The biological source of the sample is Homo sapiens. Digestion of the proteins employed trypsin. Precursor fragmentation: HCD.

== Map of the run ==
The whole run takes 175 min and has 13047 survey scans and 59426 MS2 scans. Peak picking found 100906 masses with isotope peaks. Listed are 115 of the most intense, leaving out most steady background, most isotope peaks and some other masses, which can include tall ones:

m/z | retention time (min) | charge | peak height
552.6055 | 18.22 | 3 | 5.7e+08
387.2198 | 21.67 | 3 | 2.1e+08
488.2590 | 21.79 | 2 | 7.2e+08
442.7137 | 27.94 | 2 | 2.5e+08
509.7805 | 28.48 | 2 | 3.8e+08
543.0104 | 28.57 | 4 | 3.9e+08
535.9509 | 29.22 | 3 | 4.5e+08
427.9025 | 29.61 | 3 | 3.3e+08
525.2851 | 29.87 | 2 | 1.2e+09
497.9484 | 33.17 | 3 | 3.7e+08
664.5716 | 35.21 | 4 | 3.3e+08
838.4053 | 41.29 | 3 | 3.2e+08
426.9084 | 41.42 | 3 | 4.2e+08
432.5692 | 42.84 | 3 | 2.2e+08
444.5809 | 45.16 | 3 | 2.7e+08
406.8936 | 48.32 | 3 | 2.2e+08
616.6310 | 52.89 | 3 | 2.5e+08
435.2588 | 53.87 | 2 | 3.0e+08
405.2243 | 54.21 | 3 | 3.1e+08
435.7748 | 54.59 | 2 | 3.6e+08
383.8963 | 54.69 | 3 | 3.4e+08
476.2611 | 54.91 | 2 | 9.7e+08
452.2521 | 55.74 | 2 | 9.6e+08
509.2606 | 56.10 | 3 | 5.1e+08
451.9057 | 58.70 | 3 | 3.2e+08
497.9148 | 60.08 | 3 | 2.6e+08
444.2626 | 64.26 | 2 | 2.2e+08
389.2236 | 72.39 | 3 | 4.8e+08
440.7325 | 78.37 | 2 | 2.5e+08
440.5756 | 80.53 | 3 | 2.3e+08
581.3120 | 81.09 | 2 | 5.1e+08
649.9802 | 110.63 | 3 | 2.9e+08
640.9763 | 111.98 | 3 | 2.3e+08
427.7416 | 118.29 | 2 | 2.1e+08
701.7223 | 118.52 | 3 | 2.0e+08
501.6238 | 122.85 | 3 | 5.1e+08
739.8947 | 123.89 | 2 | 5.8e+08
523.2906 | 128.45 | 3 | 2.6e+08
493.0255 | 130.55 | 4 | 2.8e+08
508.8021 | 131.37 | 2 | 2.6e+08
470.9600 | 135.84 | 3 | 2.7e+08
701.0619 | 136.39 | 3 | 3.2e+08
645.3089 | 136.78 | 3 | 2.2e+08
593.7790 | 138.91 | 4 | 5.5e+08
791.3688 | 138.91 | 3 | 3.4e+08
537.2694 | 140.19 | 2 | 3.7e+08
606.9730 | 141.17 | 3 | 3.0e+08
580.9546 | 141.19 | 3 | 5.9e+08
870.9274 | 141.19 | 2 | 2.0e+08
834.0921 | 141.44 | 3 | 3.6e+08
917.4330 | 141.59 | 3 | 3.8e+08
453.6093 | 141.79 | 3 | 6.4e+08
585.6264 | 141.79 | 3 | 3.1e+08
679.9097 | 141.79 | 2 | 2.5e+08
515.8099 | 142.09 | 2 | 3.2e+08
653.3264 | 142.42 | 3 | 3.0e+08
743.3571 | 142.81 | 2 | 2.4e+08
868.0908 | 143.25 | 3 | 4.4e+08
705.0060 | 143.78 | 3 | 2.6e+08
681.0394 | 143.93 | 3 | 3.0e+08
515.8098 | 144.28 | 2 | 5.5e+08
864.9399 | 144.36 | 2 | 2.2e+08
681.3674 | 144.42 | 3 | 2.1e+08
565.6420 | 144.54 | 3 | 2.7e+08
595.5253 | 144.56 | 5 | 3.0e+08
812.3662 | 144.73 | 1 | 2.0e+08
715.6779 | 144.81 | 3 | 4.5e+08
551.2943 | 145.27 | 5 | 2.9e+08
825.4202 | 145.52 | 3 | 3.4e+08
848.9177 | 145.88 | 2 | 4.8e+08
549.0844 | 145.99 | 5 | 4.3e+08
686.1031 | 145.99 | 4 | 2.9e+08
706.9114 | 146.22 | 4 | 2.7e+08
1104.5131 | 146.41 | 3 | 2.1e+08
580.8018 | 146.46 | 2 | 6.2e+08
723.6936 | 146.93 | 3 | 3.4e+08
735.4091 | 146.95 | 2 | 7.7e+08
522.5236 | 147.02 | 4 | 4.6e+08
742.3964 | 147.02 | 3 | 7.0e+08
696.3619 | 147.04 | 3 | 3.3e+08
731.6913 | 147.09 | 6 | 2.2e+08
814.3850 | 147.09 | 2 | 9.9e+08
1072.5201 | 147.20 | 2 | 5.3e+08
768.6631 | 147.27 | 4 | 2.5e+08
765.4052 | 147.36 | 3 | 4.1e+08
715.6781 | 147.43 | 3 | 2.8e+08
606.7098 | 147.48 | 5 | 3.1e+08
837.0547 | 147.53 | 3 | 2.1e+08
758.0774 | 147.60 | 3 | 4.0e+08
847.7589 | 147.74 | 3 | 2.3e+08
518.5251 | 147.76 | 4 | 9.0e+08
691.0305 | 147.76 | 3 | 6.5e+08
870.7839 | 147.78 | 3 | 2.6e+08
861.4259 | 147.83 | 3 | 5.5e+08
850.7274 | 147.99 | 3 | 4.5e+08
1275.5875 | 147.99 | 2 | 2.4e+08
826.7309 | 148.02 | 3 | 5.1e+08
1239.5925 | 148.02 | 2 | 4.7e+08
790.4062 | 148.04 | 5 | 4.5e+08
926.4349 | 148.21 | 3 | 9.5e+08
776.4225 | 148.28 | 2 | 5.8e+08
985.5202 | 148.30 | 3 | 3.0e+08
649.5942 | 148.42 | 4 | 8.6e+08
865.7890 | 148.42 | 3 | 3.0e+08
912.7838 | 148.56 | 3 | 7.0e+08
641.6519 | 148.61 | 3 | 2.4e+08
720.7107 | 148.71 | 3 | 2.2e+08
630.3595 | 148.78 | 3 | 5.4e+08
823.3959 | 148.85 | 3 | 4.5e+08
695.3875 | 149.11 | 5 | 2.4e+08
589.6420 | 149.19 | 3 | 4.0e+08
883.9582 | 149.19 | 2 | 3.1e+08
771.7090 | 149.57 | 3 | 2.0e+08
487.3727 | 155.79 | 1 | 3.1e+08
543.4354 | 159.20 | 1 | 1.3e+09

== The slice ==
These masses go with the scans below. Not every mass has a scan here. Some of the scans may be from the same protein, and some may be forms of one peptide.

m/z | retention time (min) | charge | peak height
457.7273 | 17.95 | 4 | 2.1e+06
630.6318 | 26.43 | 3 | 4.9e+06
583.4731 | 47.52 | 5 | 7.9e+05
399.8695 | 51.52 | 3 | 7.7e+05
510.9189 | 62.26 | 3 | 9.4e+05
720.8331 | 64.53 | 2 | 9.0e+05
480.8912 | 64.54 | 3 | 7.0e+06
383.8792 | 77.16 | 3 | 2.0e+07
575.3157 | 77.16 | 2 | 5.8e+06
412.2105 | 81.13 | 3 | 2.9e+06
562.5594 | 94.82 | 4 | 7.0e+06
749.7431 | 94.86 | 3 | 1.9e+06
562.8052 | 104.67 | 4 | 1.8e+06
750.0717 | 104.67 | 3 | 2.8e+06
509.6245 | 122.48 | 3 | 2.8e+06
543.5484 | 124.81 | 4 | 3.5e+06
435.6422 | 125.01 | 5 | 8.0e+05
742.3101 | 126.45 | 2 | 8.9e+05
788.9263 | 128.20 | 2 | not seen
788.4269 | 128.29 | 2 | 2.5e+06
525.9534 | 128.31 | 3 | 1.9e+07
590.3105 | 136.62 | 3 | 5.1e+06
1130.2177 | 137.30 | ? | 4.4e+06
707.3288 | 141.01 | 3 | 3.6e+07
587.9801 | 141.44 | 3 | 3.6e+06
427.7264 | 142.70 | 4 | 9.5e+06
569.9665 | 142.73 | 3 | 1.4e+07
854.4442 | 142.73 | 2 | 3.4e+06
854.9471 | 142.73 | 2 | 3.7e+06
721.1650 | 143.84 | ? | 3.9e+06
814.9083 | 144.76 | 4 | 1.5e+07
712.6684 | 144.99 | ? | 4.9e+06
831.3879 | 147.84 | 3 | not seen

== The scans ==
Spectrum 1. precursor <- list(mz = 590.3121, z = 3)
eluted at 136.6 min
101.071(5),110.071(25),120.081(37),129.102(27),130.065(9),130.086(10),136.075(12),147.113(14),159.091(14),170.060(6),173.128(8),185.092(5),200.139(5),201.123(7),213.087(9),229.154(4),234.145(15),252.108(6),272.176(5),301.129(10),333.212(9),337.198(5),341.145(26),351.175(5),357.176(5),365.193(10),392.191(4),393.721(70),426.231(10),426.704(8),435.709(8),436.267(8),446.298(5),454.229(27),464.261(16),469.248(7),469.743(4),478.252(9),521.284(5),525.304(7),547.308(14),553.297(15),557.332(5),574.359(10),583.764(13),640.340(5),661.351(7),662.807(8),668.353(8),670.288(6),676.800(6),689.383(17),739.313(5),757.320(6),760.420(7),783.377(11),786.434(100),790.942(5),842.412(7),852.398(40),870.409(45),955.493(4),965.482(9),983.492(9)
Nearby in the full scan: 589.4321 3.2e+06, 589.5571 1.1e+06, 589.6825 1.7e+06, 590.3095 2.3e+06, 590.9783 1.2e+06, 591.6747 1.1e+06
Candidate sequences:
* LGGHVGFDSLPDQLVSK	almost certain, 99%
Source protein: Septin-8 (SEPTIN8, Q92599)
Matched peaks:
101.071  imm(Q)
110.071  imm(H)
120.081  imm(F)
129.102  y1-H2O
130.086  y1-NH3
147.113  y1
173.128  internal SL-CO
185.092  internal PD-CO
200.139  a3
201.123  internal SL
213.087  internal PD
234.145  y2
252.108  internal GGH
333.212  y3
337.198  a4
341.145  internal PDQ
351.175  internal GGHV
357.176  internal DQL
365.193  b4
392.191  b8++
393.721  y7++
426.704  b9-H2O++
435.709  b9++
436.267  a5
446.298  y4
454.229  internal LPDQ
464.261  b5
521.284  b6
553.297  internal PDQLV
557.332  y5-NH3
574.359  y5
668.353  b7
689.383  y6
783.377  b8
786.434  y7
842.412  a9
852.398  b9-H2O
870.409  b9
955.493  a10
965.482  b10-H2O
983.492  b10

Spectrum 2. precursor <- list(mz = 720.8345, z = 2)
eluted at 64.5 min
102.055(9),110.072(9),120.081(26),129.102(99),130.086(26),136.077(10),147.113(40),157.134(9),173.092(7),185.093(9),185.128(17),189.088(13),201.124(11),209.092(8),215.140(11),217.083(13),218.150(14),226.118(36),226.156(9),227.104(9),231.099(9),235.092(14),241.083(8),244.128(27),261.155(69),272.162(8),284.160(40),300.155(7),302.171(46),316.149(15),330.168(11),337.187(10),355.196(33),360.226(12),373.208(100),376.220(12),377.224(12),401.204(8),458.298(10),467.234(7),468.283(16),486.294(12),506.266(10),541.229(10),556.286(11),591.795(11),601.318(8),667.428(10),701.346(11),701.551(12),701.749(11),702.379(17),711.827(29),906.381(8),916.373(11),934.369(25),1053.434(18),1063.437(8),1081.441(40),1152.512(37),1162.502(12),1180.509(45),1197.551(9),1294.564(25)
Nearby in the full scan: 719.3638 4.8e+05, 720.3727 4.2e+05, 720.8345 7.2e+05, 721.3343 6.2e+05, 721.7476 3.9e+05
Candidate sequences:
* EEEMRQMFVNK	almost certain, 99%
Source protein: Septin-8 (SEPTIN8, Q92599)
Matched peaks:
102.055  a1
120.081  imm(F)
129.102  y1-H2O
130.086  y1-NH3
147.113  y1
231.099  a2
241.083  b2-H2O
244.128  y2-NH3
261.155  y2
360.226  y3
541.229  b8++
591.795  y9++
711.827  precursor-H2O++
906.381  a7
916.373  b7-H2O
934.369  b7
1063.437  b8-H2O
1081.441  b8
1152.512  a9
1162.502  b9-H2O
1180.509  b9
1294.564  b10

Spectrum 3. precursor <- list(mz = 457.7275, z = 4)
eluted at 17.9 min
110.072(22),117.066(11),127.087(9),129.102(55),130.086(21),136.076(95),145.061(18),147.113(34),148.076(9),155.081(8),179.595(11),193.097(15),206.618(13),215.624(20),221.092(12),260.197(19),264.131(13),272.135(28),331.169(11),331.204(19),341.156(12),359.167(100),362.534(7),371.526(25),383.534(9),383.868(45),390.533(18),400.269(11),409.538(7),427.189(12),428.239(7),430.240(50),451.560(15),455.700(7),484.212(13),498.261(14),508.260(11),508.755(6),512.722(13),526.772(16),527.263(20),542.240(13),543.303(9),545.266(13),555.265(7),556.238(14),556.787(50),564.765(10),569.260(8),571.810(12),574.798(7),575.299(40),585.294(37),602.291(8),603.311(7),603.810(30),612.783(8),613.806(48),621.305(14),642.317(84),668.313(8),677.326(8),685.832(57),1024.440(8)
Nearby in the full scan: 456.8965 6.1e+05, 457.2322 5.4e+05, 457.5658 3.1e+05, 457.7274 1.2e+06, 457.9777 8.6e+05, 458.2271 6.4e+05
Candidate sequences:
* RDSVSGGGPC(cam)TNRSHIK	almost certain, 99%
Source protein: Glutamate receptor ionotropic, NMDA 2B (GRIN2B, Q13224)
Matched peaks:
110.072  imm(H)
117.066  internal SG-CO
127.087  internal GP-CO
129.102  y1-H2O
130.086  y1-NH3
145.061  internal SG
147.113  y1
155.081  internal GP
260.197  y2
264.131  b5-H2O++
272.135  b2
331.169  a3
341.156  b3-H2O
359.167  b3
371.526  y9+++
390.533  y10+++
409.538  y11+++
428.239  y7++
508.260  y8++
527.263  b5-H2O
545.266  b5
556.787  y9++
585.294  y10++
602.291  b6
613.806  y11++
642.317  y12++
677.326  y13-NH3++
685.832  y13++

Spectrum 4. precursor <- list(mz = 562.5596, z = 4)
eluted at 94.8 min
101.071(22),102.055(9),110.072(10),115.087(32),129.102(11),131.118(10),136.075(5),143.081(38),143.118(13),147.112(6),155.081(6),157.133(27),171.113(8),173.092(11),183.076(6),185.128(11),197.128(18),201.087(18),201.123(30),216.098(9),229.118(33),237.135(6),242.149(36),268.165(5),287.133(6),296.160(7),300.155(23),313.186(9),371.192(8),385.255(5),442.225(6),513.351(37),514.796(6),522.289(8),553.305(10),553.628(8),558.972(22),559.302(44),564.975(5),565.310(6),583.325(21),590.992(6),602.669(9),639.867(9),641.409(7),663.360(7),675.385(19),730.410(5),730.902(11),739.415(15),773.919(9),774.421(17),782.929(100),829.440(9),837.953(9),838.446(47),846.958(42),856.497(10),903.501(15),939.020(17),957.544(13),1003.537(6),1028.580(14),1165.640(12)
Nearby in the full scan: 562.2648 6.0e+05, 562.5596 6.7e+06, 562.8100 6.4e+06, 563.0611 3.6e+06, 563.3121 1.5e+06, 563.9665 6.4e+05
Candidate sequences:
* AAVEALQSQALHATSQQPLRK	almost certain, 99%
Source protein: Septin-8 (SEPTIN8, Q92599)
Matched peaks:
101.071  imm(Q)
102.055  imm(E)
110.072  imm(H)
115.087  a2
129.102  y1-H2O
143.081  b2
143.118  internal AV-CO
147.112  y1
155.081  internal AT-H2O
157.133  internal AL-CO
171.113  internal AV
173.092  internal AT
183.076  internal EA-H2O
185.128  internal AL
201.087  internal EA
201.123  internal VE-CO
216.098  internal QS
229.118  internal VE
242.149  b3
287.133  internal SQA
300.155  internal AVE
313.186  internal ALQ
371.192  b4
442.225  b5
513.351  y4
514.796  y9++
522.289  y14+++
564.975  y15+++
565.310  y15+++ 13C
583.325  y10++
602.669  y16+++
639.867  y11++
641.409  y5
675.385  y12++
730.410  y13-H2O++
730.902  y13-NH3++
739.415  y13++
773.919  y14-H2O++
774.421  y14-NH3++
782.929  y14++
837.953  y15-H2O++
838.446  y15-NH3++
846.958  y15++
856.497  y7
903.501  y16++
939.020  y17++
957.544  y8
1003.537  y18++
1028.580  y9
1165.640  y10

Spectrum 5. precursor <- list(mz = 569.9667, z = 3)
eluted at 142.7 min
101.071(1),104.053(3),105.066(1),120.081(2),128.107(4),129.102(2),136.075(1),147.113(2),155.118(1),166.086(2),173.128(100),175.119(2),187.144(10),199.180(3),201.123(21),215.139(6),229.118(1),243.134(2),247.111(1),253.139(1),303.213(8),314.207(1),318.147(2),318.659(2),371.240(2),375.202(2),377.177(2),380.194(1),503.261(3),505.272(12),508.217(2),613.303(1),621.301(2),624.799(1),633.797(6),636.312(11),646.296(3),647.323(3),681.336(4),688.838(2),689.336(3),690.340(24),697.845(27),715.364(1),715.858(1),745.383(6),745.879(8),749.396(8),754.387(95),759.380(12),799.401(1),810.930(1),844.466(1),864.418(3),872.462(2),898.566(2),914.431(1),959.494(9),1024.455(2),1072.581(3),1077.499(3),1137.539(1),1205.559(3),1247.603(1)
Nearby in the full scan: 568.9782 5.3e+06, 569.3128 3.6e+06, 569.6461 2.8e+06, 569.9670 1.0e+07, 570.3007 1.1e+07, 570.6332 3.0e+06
Candidate sequences:
* SIITRIC(cam)DLMSDRK	almost certain, 99%
Source protein: Glutamate receptor ionotropic, NMDA 2B (GRIN2B, Q13224)
Matched peaks:
104.053  imm(M)
129.102  y1-H2O
147.113  y1
173.128  a2
187.144  internal IT-CO
201.123  b2
215.139  internal IT
229.118  internal DL
253.139  y4++
303.213  y2
314.207  b3
318.659  y5++
371.240  internal ITR
375.202  y6++
503.261  y12+++
505.272  y4
636.312  y5
647.323  y10++
688.838  y11-H2O++
689.336  y11-NH3++
697.845  y11++
745.383  y12-H2O++
745.879  y12-NH3++
749.396  y6
754.387  y12++
810.930  y13++
844.466  b7
864.418  y7
959.494  b8
1024.455  y8
1072.581  b9
1137.539  y9

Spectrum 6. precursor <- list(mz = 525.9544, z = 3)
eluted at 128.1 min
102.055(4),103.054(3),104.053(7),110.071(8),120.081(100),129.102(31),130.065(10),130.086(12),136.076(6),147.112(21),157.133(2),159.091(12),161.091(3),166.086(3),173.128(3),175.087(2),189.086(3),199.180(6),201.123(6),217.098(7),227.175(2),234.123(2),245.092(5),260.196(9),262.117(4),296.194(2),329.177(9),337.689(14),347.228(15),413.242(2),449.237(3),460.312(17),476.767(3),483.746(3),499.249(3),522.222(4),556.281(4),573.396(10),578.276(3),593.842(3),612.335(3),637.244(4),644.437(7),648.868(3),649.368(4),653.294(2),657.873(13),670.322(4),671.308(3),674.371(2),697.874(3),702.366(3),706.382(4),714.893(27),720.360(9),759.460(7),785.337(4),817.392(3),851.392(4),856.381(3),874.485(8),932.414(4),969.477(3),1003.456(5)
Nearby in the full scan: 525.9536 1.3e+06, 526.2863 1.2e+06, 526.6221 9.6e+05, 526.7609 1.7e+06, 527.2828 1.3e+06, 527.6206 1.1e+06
Candidate sequences:
* FNQRGVDDALLSLK	almost certain, 99%
Source protein: Glutamate receptor ionotropic, NMDA 2B (GRIN2B, Q13224)
Matched peaks:
120.081  imm(F)
129.102  y1-H2O
130.086  y1-NH3
147.112  y1
173.128  internal LS-CO
199.180  internal LL-CO
201.123  internal LS
227.175  internal LL
234.123  a2
245.092  b2-NH3
260.196  y2
262.117  b2
347.228  y3
460.312  y4
573.396  y5
593.842  y11++
644.437  y6
648.868  y12-H2O++
649.368  y12-H2O++ 13C
657.873  y12++
674.371  a6
702.366  b6
714.893  y13++
759.460  y7
817.392  b7
874.485  y8
932.414  b8
1003.456  b9

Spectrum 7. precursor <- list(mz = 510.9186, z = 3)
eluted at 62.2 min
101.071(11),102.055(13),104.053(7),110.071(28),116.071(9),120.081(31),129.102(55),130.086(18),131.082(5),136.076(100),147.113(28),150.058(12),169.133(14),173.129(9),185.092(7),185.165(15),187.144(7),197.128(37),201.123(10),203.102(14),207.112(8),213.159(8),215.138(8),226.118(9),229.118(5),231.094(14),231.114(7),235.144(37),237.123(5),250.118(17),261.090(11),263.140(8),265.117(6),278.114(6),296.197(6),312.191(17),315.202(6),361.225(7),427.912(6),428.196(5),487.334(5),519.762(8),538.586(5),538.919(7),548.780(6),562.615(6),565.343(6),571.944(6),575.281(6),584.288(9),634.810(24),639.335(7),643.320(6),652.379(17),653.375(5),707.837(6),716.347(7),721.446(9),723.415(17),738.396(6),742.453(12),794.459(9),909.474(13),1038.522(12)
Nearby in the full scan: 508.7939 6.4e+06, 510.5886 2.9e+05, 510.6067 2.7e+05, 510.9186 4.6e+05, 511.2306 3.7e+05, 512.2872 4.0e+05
Candidate sequences:
* VYTEEDAASYVRK	almost certain, 99%
Source protein: cAMP-dependent protein kinase type I-alpha regulatory subunit (PRKAR1A, P10644)
Matched peaks:
102.055  imm(E)
129.102  y1-H2O
130.086  y1-NH3
136.076  imm(Y)
147.113  y1
235.144  a2
263.140  b2
519.762  y9++
565.343  y4
575.281  y10-H2O++
584.288  y10++
634.810  y11++
652.379  y5
707.837  y12-NH3++
716.347  y12++
723.415  y6
794.459  y7
909.474  y8
1038.522  y9

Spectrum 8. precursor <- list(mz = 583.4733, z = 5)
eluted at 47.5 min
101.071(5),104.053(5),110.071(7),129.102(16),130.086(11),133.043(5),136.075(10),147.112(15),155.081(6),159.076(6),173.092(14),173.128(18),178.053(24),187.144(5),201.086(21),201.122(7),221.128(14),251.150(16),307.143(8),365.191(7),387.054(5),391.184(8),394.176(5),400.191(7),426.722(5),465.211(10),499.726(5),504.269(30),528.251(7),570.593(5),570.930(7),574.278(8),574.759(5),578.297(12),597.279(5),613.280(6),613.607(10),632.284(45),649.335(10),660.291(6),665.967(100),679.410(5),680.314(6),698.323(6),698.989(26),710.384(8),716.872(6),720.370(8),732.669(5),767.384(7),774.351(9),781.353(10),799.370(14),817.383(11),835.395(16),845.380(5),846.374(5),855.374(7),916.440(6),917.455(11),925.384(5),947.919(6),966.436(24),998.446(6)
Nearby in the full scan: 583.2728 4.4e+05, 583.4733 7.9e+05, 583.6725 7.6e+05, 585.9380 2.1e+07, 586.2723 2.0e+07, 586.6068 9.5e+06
Candidate sequences:
* LHNYSTTVTGQNSGRQAC(cam)IRC(cam)EAC(cam)K isolated at M+2	almost certain, 99%
Source protein: Glutamate receptor ionotropic, NMDA 2B (GRIN2B, Q13224)
Matched peaks:
101.071  imm(Q)
110.071  imm(H)
129.102  y1-H2O
130.086  y1-NH3
133.043  imm(C(cam))
136.075  imm(Y)
147.112  y1
159.076  internal TG
173.092  internal EA-CO
173.128  internal TV-CO
201.086  internal EA
201.122  internal TV
251.150  b2
307.143  y2
365.191  b3
400.191  b7-H2O++
528.251  b4
570.593  y14+++
570.930  y14+++ 13C
597.279  b5-H2O
613.280  y15+++
632.284  y16+++
665.967  y17+++
698.323  b6-H2O
698.989  y18+++
732.669  y19+++
799.370  b7-H2O
817.383  b7
845.380  b22+++
846.374  y14-H2O++
855.374  y14++
916.440  b8
947.919  y16++
998.446  y17++

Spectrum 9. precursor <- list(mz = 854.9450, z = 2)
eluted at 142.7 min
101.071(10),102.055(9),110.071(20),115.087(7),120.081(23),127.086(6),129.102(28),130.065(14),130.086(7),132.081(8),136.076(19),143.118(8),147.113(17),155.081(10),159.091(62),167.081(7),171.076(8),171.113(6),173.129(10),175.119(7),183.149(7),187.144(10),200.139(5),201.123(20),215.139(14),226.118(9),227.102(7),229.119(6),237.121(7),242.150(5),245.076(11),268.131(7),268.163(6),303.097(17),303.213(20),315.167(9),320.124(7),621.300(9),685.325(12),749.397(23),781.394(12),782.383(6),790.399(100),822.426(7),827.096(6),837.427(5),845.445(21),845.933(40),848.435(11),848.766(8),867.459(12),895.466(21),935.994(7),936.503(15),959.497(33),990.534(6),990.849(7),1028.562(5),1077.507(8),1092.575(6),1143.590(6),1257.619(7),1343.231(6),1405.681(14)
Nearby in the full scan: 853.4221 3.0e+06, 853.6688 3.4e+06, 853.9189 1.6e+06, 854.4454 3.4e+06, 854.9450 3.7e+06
Candidate sequences:
* SIITRIC(cam)DLMSDRK isolated at M+1	more likely than not, 65%
Source protein: Glutamate receptor ionotropic, NMDA 2B (GRIN2B, Q13224), if the peptide is right
Matched peaks:
129.102  y1-H2O
130.086  y1-NH3
147.113  y1
173.129  a2
201.123  b2
303.213  y2
749.397  y6
781.394  b13++
845.445  precursor-H2O++
845.933  precursor-NH3++
959.497  b8
1405.681  b12

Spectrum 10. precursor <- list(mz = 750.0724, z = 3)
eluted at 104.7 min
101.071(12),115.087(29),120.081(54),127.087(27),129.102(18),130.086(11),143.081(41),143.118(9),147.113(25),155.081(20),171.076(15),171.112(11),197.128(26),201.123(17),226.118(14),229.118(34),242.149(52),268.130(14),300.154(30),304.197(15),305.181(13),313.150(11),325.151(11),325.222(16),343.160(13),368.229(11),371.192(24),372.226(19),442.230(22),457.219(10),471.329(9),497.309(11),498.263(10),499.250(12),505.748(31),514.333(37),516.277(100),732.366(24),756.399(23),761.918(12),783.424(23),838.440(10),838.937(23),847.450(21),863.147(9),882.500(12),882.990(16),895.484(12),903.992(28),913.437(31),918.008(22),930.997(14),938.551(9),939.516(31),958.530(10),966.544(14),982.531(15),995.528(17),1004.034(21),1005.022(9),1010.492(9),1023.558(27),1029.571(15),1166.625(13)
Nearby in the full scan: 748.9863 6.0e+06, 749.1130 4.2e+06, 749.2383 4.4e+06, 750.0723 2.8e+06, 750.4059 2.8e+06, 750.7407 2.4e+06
Compared with scan 4, this peptide measures about 0.99 Da heavier. Shared peaks include scan 4's b2, b3, b4, b5 and y1. Shifted by that mass, divided by the ion's charge: scan 4's y4 to 514.333, y8 to 958.530, y9 to 1029.571, y10 to 1166.625, y14++ to 783.424.
Candidate sequences:
* AAVEALQSQALHATSQQPLR(cit)K	highly likely, 90%
Source protein: Septin-8 (SEPTIN8, Q92599)
Matched peaks:
101.071  imm(Q)
115.087  a2
129.102  y1-H2O
130.086  y1-NH3
143.081  b2
147.113  y1
242.149  b3
300.154  internal AVE
304.197  y2
368.229  internal PLR(cit)
371.192  b4
442.230  b5
497.309  y4-NH3
514.333  y4
783.424  y14++
838.440  y15-H2O++
838.937  y15-NH3++
847.450  y15++
895.484  y16-NH3++
903.992  y16++
930.997  y17-NH3++
939.516  y17++
958.530  y8
995.528  y18-NH3++
1004.034  y18++
1029.571  y9
1166.625  y10

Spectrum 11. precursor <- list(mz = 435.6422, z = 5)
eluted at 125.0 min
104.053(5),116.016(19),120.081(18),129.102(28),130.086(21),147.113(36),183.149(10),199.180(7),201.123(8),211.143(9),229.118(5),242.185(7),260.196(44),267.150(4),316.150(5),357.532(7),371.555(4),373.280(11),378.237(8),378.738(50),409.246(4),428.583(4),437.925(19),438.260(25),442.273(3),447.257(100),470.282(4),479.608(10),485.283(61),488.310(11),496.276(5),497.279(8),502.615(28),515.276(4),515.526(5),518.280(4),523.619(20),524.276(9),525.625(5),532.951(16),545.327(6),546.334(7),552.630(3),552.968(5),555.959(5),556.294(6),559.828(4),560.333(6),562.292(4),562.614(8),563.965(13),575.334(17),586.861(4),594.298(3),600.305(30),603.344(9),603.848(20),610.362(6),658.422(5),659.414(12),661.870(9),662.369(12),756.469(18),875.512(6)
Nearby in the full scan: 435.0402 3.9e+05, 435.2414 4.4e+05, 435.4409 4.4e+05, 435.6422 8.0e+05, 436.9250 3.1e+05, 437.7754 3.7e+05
Candidate sequences:
* LDRPRFERVLGPC(cam)SDILK isolated at M+3	almost certain, 99%
Source protein: cAMP-dependent protein kinase type I-alpha regulatory subunit (PRKAR1A, P10644)
Matched peaks:
120.081  imm(F)
129.102  y1-H2O
130.086  y1-NH3
147.113  y1
201.123  a2
229.118  b2
242.185  y2-H2O
260.196  y2
316.150  internal SDI
357.532  b8+++
373.280  y3
447.257  b11+++
479.608  b12+++
488.310  y4
532.951  b13+++
575.334  y5
600.305  b15+++
661.870  b11-NH3++
662.369  b11-NH3++ 13C

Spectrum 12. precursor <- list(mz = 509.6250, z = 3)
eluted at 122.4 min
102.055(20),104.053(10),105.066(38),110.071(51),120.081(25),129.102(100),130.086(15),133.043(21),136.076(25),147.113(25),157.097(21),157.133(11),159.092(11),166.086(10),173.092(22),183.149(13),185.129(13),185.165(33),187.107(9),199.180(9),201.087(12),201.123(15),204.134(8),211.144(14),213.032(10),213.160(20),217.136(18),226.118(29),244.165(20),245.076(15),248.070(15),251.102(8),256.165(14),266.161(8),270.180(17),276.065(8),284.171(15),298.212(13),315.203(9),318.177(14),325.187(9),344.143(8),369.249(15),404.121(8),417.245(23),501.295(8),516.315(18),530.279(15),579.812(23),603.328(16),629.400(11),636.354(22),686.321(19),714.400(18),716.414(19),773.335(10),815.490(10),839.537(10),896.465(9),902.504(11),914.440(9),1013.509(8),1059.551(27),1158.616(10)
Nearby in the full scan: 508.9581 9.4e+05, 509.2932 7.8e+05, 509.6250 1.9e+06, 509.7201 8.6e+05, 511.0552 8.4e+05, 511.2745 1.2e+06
Candidate sequences:
* VGVLVDEVIC(cam)KAPK	almost certain, 99%
Source protein: SLIT and NTRK-like protein 5 (SLITRK5, O94991)
Matched peaks:
102.055  imm(E)
129.102  a2
130.086  y1-NH3
133.043  imm(C(cam))
147.113  y1
157.097  b2
244.165  y2
256.165  b3
270.180  internal GVL
315.203  y3
344.143  internal VDE
369.249  b4
530.279  y9++
579.812  y10++
603.328  y5
636.354  y11++
714.400  y13++
716.414  y6
1059.551  y9
1158.616  y10

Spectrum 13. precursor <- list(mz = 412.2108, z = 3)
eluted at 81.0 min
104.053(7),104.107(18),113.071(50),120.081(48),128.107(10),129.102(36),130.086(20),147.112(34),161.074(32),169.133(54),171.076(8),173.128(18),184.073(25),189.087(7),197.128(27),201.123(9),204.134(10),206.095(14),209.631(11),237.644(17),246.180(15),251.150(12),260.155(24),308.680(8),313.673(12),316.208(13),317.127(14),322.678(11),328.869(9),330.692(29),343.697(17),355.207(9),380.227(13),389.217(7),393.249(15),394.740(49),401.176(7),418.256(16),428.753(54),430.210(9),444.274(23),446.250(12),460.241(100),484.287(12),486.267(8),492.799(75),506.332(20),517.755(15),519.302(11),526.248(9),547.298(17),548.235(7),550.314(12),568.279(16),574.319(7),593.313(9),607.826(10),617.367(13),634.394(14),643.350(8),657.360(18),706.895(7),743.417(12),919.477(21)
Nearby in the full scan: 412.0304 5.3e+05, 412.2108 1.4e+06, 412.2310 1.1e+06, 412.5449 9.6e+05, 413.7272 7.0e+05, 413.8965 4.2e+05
Candidate sequences:
* VTDPERFWGK	almost certain, 99%
Source protein: Acyl-CoA synthetase short-chain family member 3, mitochondrial (ACSS3, Q9H6R3)
Matched peaks:
120.081  imm(F)
129.102  y1-H2O
130.086  y1-NH3
147.112  y1
173.128  a2
201.123  b2
204.134  y2
460.241  y7++
517.755  y8++
568.279  y9++
919.477  y7

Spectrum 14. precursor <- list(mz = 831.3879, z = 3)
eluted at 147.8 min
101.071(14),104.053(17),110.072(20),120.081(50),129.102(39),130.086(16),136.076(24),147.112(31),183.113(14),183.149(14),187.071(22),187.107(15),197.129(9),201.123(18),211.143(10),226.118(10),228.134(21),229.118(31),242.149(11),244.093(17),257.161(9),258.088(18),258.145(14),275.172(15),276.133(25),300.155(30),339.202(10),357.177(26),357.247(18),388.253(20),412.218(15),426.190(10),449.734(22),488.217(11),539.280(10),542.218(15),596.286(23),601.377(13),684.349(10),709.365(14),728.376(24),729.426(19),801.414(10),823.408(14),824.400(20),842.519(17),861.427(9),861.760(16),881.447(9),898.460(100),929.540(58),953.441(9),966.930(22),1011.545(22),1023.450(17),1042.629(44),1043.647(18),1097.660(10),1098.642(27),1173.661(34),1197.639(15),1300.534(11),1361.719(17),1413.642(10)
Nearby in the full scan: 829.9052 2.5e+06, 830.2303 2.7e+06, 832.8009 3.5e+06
Candidate sequences:
* LDAFIYDAAVLNYMAGRDEGC(cam)K	highly likely, 90%
Source protein: Glutamate receptor ionotropic, NMDA 2B (GRIN2B, Q13224)
Matched peaks:
104.053  imm(M)
120.081  imm(F)
129.102  y1-H2O
130.086  y1-NH3
136.076  imm(Y)
147.112  y1
201.123  a2
229.118  b2
242.149  internal AAV
300.155  b3
357.177  internal DAAV
966.930  y17++
1300.534  y11

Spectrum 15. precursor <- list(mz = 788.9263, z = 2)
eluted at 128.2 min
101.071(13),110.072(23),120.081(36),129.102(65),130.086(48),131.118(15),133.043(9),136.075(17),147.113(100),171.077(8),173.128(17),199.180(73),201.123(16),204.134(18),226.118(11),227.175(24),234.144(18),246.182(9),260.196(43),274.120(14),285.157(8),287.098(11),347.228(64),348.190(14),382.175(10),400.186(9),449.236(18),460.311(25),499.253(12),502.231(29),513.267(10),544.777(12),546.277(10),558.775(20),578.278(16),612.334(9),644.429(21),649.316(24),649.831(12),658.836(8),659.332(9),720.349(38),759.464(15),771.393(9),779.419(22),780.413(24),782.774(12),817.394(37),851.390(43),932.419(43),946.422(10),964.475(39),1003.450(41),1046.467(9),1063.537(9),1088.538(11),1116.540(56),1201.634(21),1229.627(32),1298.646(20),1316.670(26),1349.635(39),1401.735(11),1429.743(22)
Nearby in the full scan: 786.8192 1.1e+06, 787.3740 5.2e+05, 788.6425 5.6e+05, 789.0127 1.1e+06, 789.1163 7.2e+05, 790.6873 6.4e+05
Candidate sequences:
* FNQRGVDDALLSLK isolated at M+1	almost certain, 99%
Source protein: Glutamate receptor ionotropic, NMDA 2B (GRIN2B, Q13224)
Matched peaks:
101.071  imm(Q)
120.081  imm(F)
129.102  y1-H2O
130.086  y1-NH3
147.113  y1
173.128  internal LS-CO
199.180  internal LL-CO
201.123  internal LS
227.175  internal LL
260.196  y2
347.228  y3
460.311  y4
502.231  b9++
546.277  b4
558.775  b10++
644.429  y6
649.831  b12-H2O++
658.836  b12++
659.332  b12++ 13C
759.464  y7
779.419  precursor-H2O++
817.394  b7
932.419  b8
1003.450  b9
1116.540  b10
1201.634  a11
1229.627  b11
1298.646  b12-H2O
1316.670  b12
1429.743  b13

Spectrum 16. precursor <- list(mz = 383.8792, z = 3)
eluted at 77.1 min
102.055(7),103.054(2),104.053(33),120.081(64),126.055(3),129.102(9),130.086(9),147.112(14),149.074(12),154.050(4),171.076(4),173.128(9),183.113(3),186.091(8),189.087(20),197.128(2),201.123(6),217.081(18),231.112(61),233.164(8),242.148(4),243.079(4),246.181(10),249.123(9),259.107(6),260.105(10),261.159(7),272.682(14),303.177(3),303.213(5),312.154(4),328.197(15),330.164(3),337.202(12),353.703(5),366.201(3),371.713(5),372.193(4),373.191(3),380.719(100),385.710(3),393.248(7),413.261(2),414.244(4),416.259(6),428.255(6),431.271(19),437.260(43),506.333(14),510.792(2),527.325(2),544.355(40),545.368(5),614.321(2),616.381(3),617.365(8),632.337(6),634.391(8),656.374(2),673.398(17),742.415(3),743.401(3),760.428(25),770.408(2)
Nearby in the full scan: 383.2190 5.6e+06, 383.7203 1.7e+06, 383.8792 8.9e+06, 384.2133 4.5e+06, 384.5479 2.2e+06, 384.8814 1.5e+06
Candidate sequences:
* EFLSELQRK	almost certain, 99%
Source protein: Septin-8 (SEPTIN8, Q92599)
Matched peaks:
102.055  a1
120.081  imm(F)
129.102  y1-H2O
130.086  y1-NH3
147.112  y1
173.128  internal LS-CO
183.113  internal LS-H2O
189.087  internal SE-CO
201.123  internal LS
217.081  internal SE
233.164  internal FL-CO
242.148  internal LQ
249.123  a2
259.107  b2-H2O
261.159  internal FL
272.682  y4++
303.213  y2
312.154  internal LSE-H2O
328.197  y5-H2O++
330.164  internal LSE
337.202  y5++
371.713  y6-H2O++
372.193  b3-H2O
380.719  y6++
413.261  y3-H2O
414.244  y3-NH3
428.255  y7-H2O++
431.271  y3
437.260  y7++
510.792  y8++
527.325  y4-NH3
544.355  y4
656.374  y5-NH3
673.398  y5
742.415  y6-H2O
743.401  y6-NH3
760.428  y6

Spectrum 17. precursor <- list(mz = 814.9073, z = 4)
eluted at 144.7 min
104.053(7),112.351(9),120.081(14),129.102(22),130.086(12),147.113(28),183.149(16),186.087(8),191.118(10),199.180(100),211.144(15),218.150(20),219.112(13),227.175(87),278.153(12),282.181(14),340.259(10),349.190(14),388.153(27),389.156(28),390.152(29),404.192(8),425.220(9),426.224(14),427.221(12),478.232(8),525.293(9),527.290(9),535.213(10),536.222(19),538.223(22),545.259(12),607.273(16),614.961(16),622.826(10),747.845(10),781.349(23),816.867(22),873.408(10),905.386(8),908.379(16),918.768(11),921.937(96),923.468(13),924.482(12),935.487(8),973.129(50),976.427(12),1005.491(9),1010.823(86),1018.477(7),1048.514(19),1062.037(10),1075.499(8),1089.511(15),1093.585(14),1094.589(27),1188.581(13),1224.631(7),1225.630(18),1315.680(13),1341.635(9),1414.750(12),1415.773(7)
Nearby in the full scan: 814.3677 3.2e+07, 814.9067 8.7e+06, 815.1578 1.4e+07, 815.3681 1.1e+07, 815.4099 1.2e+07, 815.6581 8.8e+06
Candidate sequences:
* ILIYNRPNMEAVPLAPGRDLDWDEEMAK	almost certain, 99%
Source protein: Acyl-CoA synthetase short-chain family member 3, mitochondrial (ACSS3, Q9H6R3)
Matched peaks:
104.053  imm(M)
129.102  y1-H2O
130.086  y1-NH3
147.113  y1
183.149  internal PL-CO
199.180  a2
211.144  internal PL
218.150  y2
227.175  b2
282.181  internal PLA
340.259  b3
349.190  y3
478.232  y4
607.273  y5
614.961  y16+++
622.826  b10++
781.349  y13++
816.867  y14++
873.408  y15++
908.379  y7
918.768  y24+++
921.937  y16++
973.129  y25+++
1010.823  y26+++
1048.514  y27+++
1315.680  b11
1414.750  b12

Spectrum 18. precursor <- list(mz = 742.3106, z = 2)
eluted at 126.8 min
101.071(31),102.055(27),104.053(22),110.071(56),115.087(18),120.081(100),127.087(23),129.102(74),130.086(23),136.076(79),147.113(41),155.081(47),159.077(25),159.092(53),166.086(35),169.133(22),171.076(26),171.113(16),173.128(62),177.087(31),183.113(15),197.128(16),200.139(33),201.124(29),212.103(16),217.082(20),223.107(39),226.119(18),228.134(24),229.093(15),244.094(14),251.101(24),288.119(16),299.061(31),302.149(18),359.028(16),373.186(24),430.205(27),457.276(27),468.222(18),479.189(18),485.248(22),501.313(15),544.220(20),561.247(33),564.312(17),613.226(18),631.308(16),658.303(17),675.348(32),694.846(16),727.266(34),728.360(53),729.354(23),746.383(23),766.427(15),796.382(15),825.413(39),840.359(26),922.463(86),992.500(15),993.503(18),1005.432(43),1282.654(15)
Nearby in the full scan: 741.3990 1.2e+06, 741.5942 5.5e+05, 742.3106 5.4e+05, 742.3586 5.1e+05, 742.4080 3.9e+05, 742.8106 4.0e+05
Candidate sequences:
* SYNNPPC(cam)EENLF	about even, 40%
Source protein: Glutamate receptor ionotropic, NMDA 2B (GRIN2B, Q13224), if the peptide is right
Matched peaks:
102.055  imm(E)
120.081  imm(F)
136.076  imm(Y)
166.086  y1
223.107  a2
251.101  b2
479.189  b4
1005.432  y8

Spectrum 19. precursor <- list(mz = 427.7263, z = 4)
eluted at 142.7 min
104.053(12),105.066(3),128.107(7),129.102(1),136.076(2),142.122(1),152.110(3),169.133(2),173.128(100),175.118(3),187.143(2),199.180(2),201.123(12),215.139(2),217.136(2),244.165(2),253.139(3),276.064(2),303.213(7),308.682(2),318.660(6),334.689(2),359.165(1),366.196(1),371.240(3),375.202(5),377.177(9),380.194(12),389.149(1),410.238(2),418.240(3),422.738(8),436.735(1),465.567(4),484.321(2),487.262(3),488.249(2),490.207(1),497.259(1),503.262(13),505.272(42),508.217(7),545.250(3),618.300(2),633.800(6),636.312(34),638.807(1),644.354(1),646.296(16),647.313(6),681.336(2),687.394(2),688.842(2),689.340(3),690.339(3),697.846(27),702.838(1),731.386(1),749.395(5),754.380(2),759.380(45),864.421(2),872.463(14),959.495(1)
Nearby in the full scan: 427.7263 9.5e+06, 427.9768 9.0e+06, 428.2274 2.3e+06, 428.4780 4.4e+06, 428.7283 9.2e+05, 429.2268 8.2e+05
The same neutral mass as scan 5, at another charge and at about the same time. The peaks in common include that scan's y4++, y5, y5++, y6, y6++, y7, y11++ and y12+++.
Candidate sequences:
* SIITRIC(cam)DLMSDRK	almost certain, 99%
Source protein: Glutamate receptor ionotropic, NMDA 2B (GRIN2B, Q13224)
Matched peaks:
104.053  imm(M)
129.102  y1-H2O
152.110  y2++
173.128  a2
187.143  internal IT-CO
201.123  b2
215.139  internal IT
253.139  y4++
276.064  internal C(cam)D
303.213  y2
318.660  y5++
359.165  internal SDR
366.196  y6-H2O++
371.240  internal ITR
375.202  y6++
389.149  internal IC(cam)D
418.240  y3
422.738  b7++
465.567  y11+++
484.321  internal IITR
487.262  y4-H2O
488.249  y4-NH3
490.207  internal MSDR
503.262  y12+++
505.272  y4
545.250  internal RIC(cam)D
618.300  y5-H2O
636.312  y5
638.807  y10-NH3++
688.842  y11-H2O++
689.340  y11-H2O++ 13C
697.846  y11++
731.386  y6-H2O
749.395  y6
864.421  y7
959.495  b8

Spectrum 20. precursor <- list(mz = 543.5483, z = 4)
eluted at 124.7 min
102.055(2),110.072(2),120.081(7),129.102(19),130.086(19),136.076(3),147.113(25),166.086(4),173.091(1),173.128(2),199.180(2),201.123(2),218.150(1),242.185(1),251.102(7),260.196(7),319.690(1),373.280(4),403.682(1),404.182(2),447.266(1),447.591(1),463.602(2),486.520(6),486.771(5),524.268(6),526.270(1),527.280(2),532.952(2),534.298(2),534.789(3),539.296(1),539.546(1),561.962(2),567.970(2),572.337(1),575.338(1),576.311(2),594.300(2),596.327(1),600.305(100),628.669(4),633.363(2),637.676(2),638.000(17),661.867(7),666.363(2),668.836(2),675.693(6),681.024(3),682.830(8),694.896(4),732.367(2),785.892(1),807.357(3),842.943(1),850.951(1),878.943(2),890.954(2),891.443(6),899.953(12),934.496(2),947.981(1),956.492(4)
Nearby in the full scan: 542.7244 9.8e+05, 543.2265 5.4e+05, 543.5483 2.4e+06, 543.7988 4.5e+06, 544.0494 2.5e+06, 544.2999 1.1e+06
Candidate sequences:
* LDRPRFERVLGPC(cam)SDILK	highly likely, 90%
Source protein: cAMP-dependent protein kinase type I-alpha regulatory subunit (PRKAR1A, P10644)
Matched peaks:
102.055  imm(E)
120.081  imm(F)
129.102  y1-H2O
130.086  y1-NH3
147.113  y1
201.123  a2
242.185  y2-H2O
260.196  y2
319.690  b5++
373.280  y3
486.520  y16++++
486.771  y16++++ 13C
527.280  b8-NH3++
532.952  b13+++
539.296  precursor-NH3++++
539.546  precursor-NH3++++ 13C
561.962  b14+++
575.338  y5
596.327  y15+++
600.305  b15+++
633.363  b10-NH3++
638.000  b16+++
661.867  b11-NH3++
675.693  b17+++
890.954  b15-H2O++
891.443  b15-NH3++
899.953  b15++
947.981  b16-NH3++
956.492  b16++

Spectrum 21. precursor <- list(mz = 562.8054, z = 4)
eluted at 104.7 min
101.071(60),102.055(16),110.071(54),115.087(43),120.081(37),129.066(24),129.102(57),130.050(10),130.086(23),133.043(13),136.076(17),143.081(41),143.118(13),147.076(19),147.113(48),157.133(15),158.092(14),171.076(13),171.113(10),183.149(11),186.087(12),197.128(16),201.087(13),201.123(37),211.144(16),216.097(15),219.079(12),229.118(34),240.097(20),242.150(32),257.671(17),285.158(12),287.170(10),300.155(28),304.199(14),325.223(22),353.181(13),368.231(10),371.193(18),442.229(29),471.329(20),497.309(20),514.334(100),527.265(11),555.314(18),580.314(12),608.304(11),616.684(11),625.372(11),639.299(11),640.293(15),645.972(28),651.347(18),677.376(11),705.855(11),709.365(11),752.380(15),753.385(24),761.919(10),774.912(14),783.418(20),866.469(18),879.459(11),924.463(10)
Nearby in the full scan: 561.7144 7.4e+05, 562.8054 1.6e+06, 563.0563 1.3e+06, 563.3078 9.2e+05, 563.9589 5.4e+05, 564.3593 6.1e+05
Candidate sequences:
* AAVEALQSQALHATSQQPLR(cit)K	about even, 40%
Source protein: Septin-8 (SEPTIN8, Q92599), if the peptide is right
Matched peaks:
101.071  imm(Q)
102.055  imm(E)
110.071  imm(H)
115.087  a2
129.102  y1-H2O
130.086  y1-NH3
143.081  b2
143.118  internal AV-CO
147.113  y1
171.113  internal AV
183.149  internal PL-CO
201.087  internal EA
201.123  internal VE-CO
211.144  internal PL
216.097  internal QS
229.118  internal VE
242.150  b3
257.671  y4++
287.170  y2-NH3
300.155  internal AVE
304.199  y2
353.181  b4-H2O
368.231  internal PLR(cit)
371.193  b4
442.229  b5
497.309  y4-NH3
514.334  y4
555.314  b6
625.372  y5-NH3
774.912  y14-NH3++
783.418  y14++

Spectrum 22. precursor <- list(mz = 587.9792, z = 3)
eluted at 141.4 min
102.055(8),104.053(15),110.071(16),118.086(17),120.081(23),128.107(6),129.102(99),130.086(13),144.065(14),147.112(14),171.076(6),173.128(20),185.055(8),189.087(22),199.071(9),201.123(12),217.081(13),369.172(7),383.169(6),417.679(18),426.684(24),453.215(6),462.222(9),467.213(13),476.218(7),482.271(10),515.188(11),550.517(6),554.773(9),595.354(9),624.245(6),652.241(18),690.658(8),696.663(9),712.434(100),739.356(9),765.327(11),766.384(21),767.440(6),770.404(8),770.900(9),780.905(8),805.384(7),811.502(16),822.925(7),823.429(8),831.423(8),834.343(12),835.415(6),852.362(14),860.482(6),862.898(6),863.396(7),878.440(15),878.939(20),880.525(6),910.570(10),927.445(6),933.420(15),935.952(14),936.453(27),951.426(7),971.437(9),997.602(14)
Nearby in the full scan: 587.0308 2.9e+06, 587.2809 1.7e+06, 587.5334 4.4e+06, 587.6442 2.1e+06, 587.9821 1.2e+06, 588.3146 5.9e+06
Candidate sequences:
* DDFHHLSVVPRVELV	almost certain, 99%
Source protein: Glutamate receptor ionotropic, NMDA 2B (GRIN2B, Q13224)
Matched peaks:
102.055  imm(E)
110.071  imm(H)
118.086  y1
120.081  imm(F)
173.128  internal LS-CO
201.123  internal LS
383.169  b6++
417.679  b7-H2O++
426.684  b7++
467.213  b8-H2O++
476.218  b8++
482.271  internal PRVE
515.188  b4
595.354  internal PRVEL
652.241  b5
712.434  y6
765.327  b6
766.384  b13++
811.502  y7
822.925  b14++
823.429  b14++ 13C
852.362  b7
910.570  y8
933.420  b8-H2O
951.426  b8
997.602  y9

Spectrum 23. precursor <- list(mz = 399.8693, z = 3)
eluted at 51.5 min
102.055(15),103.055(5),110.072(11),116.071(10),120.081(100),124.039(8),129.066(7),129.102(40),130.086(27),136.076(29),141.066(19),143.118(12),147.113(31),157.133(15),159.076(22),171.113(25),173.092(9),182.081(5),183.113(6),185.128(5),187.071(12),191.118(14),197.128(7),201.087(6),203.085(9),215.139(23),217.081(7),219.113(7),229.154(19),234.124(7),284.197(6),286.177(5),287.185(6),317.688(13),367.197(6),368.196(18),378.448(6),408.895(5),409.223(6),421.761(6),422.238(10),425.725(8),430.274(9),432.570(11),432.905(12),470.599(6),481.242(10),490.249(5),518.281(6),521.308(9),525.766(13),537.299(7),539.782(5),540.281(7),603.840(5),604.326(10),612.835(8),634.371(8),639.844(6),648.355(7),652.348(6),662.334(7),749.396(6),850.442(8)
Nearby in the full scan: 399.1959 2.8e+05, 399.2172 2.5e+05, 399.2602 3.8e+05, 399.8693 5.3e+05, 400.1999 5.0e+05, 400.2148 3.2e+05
Candidate sequences:
* FAETDMRSIK	almost certain, 99%
Source protein: SLIT and NTRK-like protein 5 (SLITRK5, O94991)
Matched peaks:
102.055  imm(E)
120.081  imm(F)
129.102  y1-H2O
130.086  y1-NH3
147.113  y1
191.118  a2
219.113  b2
317.688  y5++
425.725  y7++
481.242  y8-H2O++
490.249  y8++
525.766  y9++
634.371  y5
749.396  y6
850.442  y7

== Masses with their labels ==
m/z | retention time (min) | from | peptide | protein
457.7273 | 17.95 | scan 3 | RDSVSGGGPC(cam)TNRSHIK | GRIN2B
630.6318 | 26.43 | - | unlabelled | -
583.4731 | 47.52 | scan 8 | LHNYSTTVTGQNSGRQAC(cam)IRC(cam)EAC(cam)K isolated at M+2 | GRIN2B
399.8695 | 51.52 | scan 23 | FAETDMRSIK | SLITRK5
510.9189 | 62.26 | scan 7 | VYTEEDAASYVRK | PRKAR1A
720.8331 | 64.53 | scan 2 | EEEMRQMFVNK | SEPTIN8
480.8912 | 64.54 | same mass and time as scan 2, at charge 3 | EEEMRQMFVNK | SEPTIN8
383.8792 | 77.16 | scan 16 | EFLSELQRK | SEPTIN8
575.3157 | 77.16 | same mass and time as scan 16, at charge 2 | EFLSELQRK | SEPTIN8
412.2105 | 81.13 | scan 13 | VTDPERFWGK | ACSS3
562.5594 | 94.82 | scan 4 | AAVEALQSQALHATSQQPLRK | SEPTIN8
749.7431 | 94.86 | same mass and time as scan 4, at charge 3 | AAVEALQSQALHATSQQPLRK | SEPTIN8
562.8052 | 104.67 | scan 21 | AAVEALQSQALHATSQQPLR(cit)K (only a guess) | SEPTIN8, if the peptide is right
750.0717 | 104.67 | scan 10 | AAVEALQSQALHATSQQPLR(cit)K | SEPTIN8
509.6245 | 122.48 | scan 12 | VGVLVDEVIC(cam)KAPK | SLITRK5
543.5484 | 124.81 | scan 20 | LDRPRFERVLGPC(cam)SDILK | PRKAR1A
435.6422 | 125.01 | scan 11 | LDRPRFERVLGPC(cam)SDILK isolated at M+3 | PRKAR1A
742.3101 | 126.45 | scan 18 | SYNNPPC(cam)EENLF (only a guess) | GRIN2B, if the peptide is right
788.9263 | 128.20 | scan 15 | FNQRGVDDALLSLK isolated at M+1 | GRIN2B
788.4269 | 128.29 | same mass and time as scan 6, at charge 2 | FNQRGVDDALLSLK | GRIN2B
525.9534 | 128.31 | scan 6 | FNQRGVDDALLSLK | GRIN2B
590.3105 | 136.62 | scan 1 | LGGHVGFDSLPDQLVSK | SEPTIN8
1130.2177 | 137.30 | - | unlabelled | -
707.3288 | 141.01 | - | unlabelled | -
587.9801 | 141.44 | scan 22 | DDFHHLSVVPRVELV | GRIN2B
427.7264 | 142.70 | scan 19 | SIITRIC(cam)DLMSDRK | GRIN2B
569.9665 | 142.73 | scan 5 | SIITRIC(cam)DLMSDRK | GRIN2B
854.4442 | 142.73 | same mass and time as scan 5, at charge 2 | SIITRIC(cam)DLMSDRK | GRIN2B
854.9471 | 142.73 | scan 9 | SIITRIC(cam)DLMSDRK isolated at M+1 (uncertain) | GRIN2B, if the peptide is right
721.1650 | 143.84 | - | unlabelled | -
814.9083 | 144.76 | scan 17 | ILIYNRPNMEAVPLAPGRDLDWDEEMAK | ACSS3
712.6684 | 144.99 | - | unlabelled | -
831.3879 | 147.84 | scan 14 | LDAFIYDAAVLNYMAGRDEGC(cam)K | GRIN2B

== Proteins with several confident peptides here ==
- Scans 1, 2, 4, 10 and 16: 4 peptides of Septin-8 (SEPTIN8, Q92599). These scans cover residues 21-37, 332-351 and 403-423 of its 483 residues. Scan 21 may belong here too.
- Scans 3, 5, 6, 8, 14, 15, 19 and 22: 6 peptides of Glutamate receptor ionotropic, NMDA 2B (GRIN2B, Q13224). These scans cover residues 57-71, 80-93, 709-722, 726-747, 1164-1180 and 1222-1246 of its 1484 residues. Scans 9 and 18 may belong here too.
- Scans 7, 11 and 20: 2 peptides of cAMP-dependent protein kinase type I-alpha regulatory subunit (PRKAR1A, P10644). These scans cover residues 104-116 and 350-367 of its 381 residues.
- Scans 12 and 23: 2 peptides of SLIT and NTRK-like protein 5 (SLITRK5, O94991). These scans cover residues 583-596 and 598-607 of its 958 residues.
- Scans 13 and 17: 2 peptides of Acyl-CoA synthetase short-chain family member 3, mitochondrial (ACSS3, Q9H6R3). These scans cover residues 70-79 and 252-279 of its 686 residues.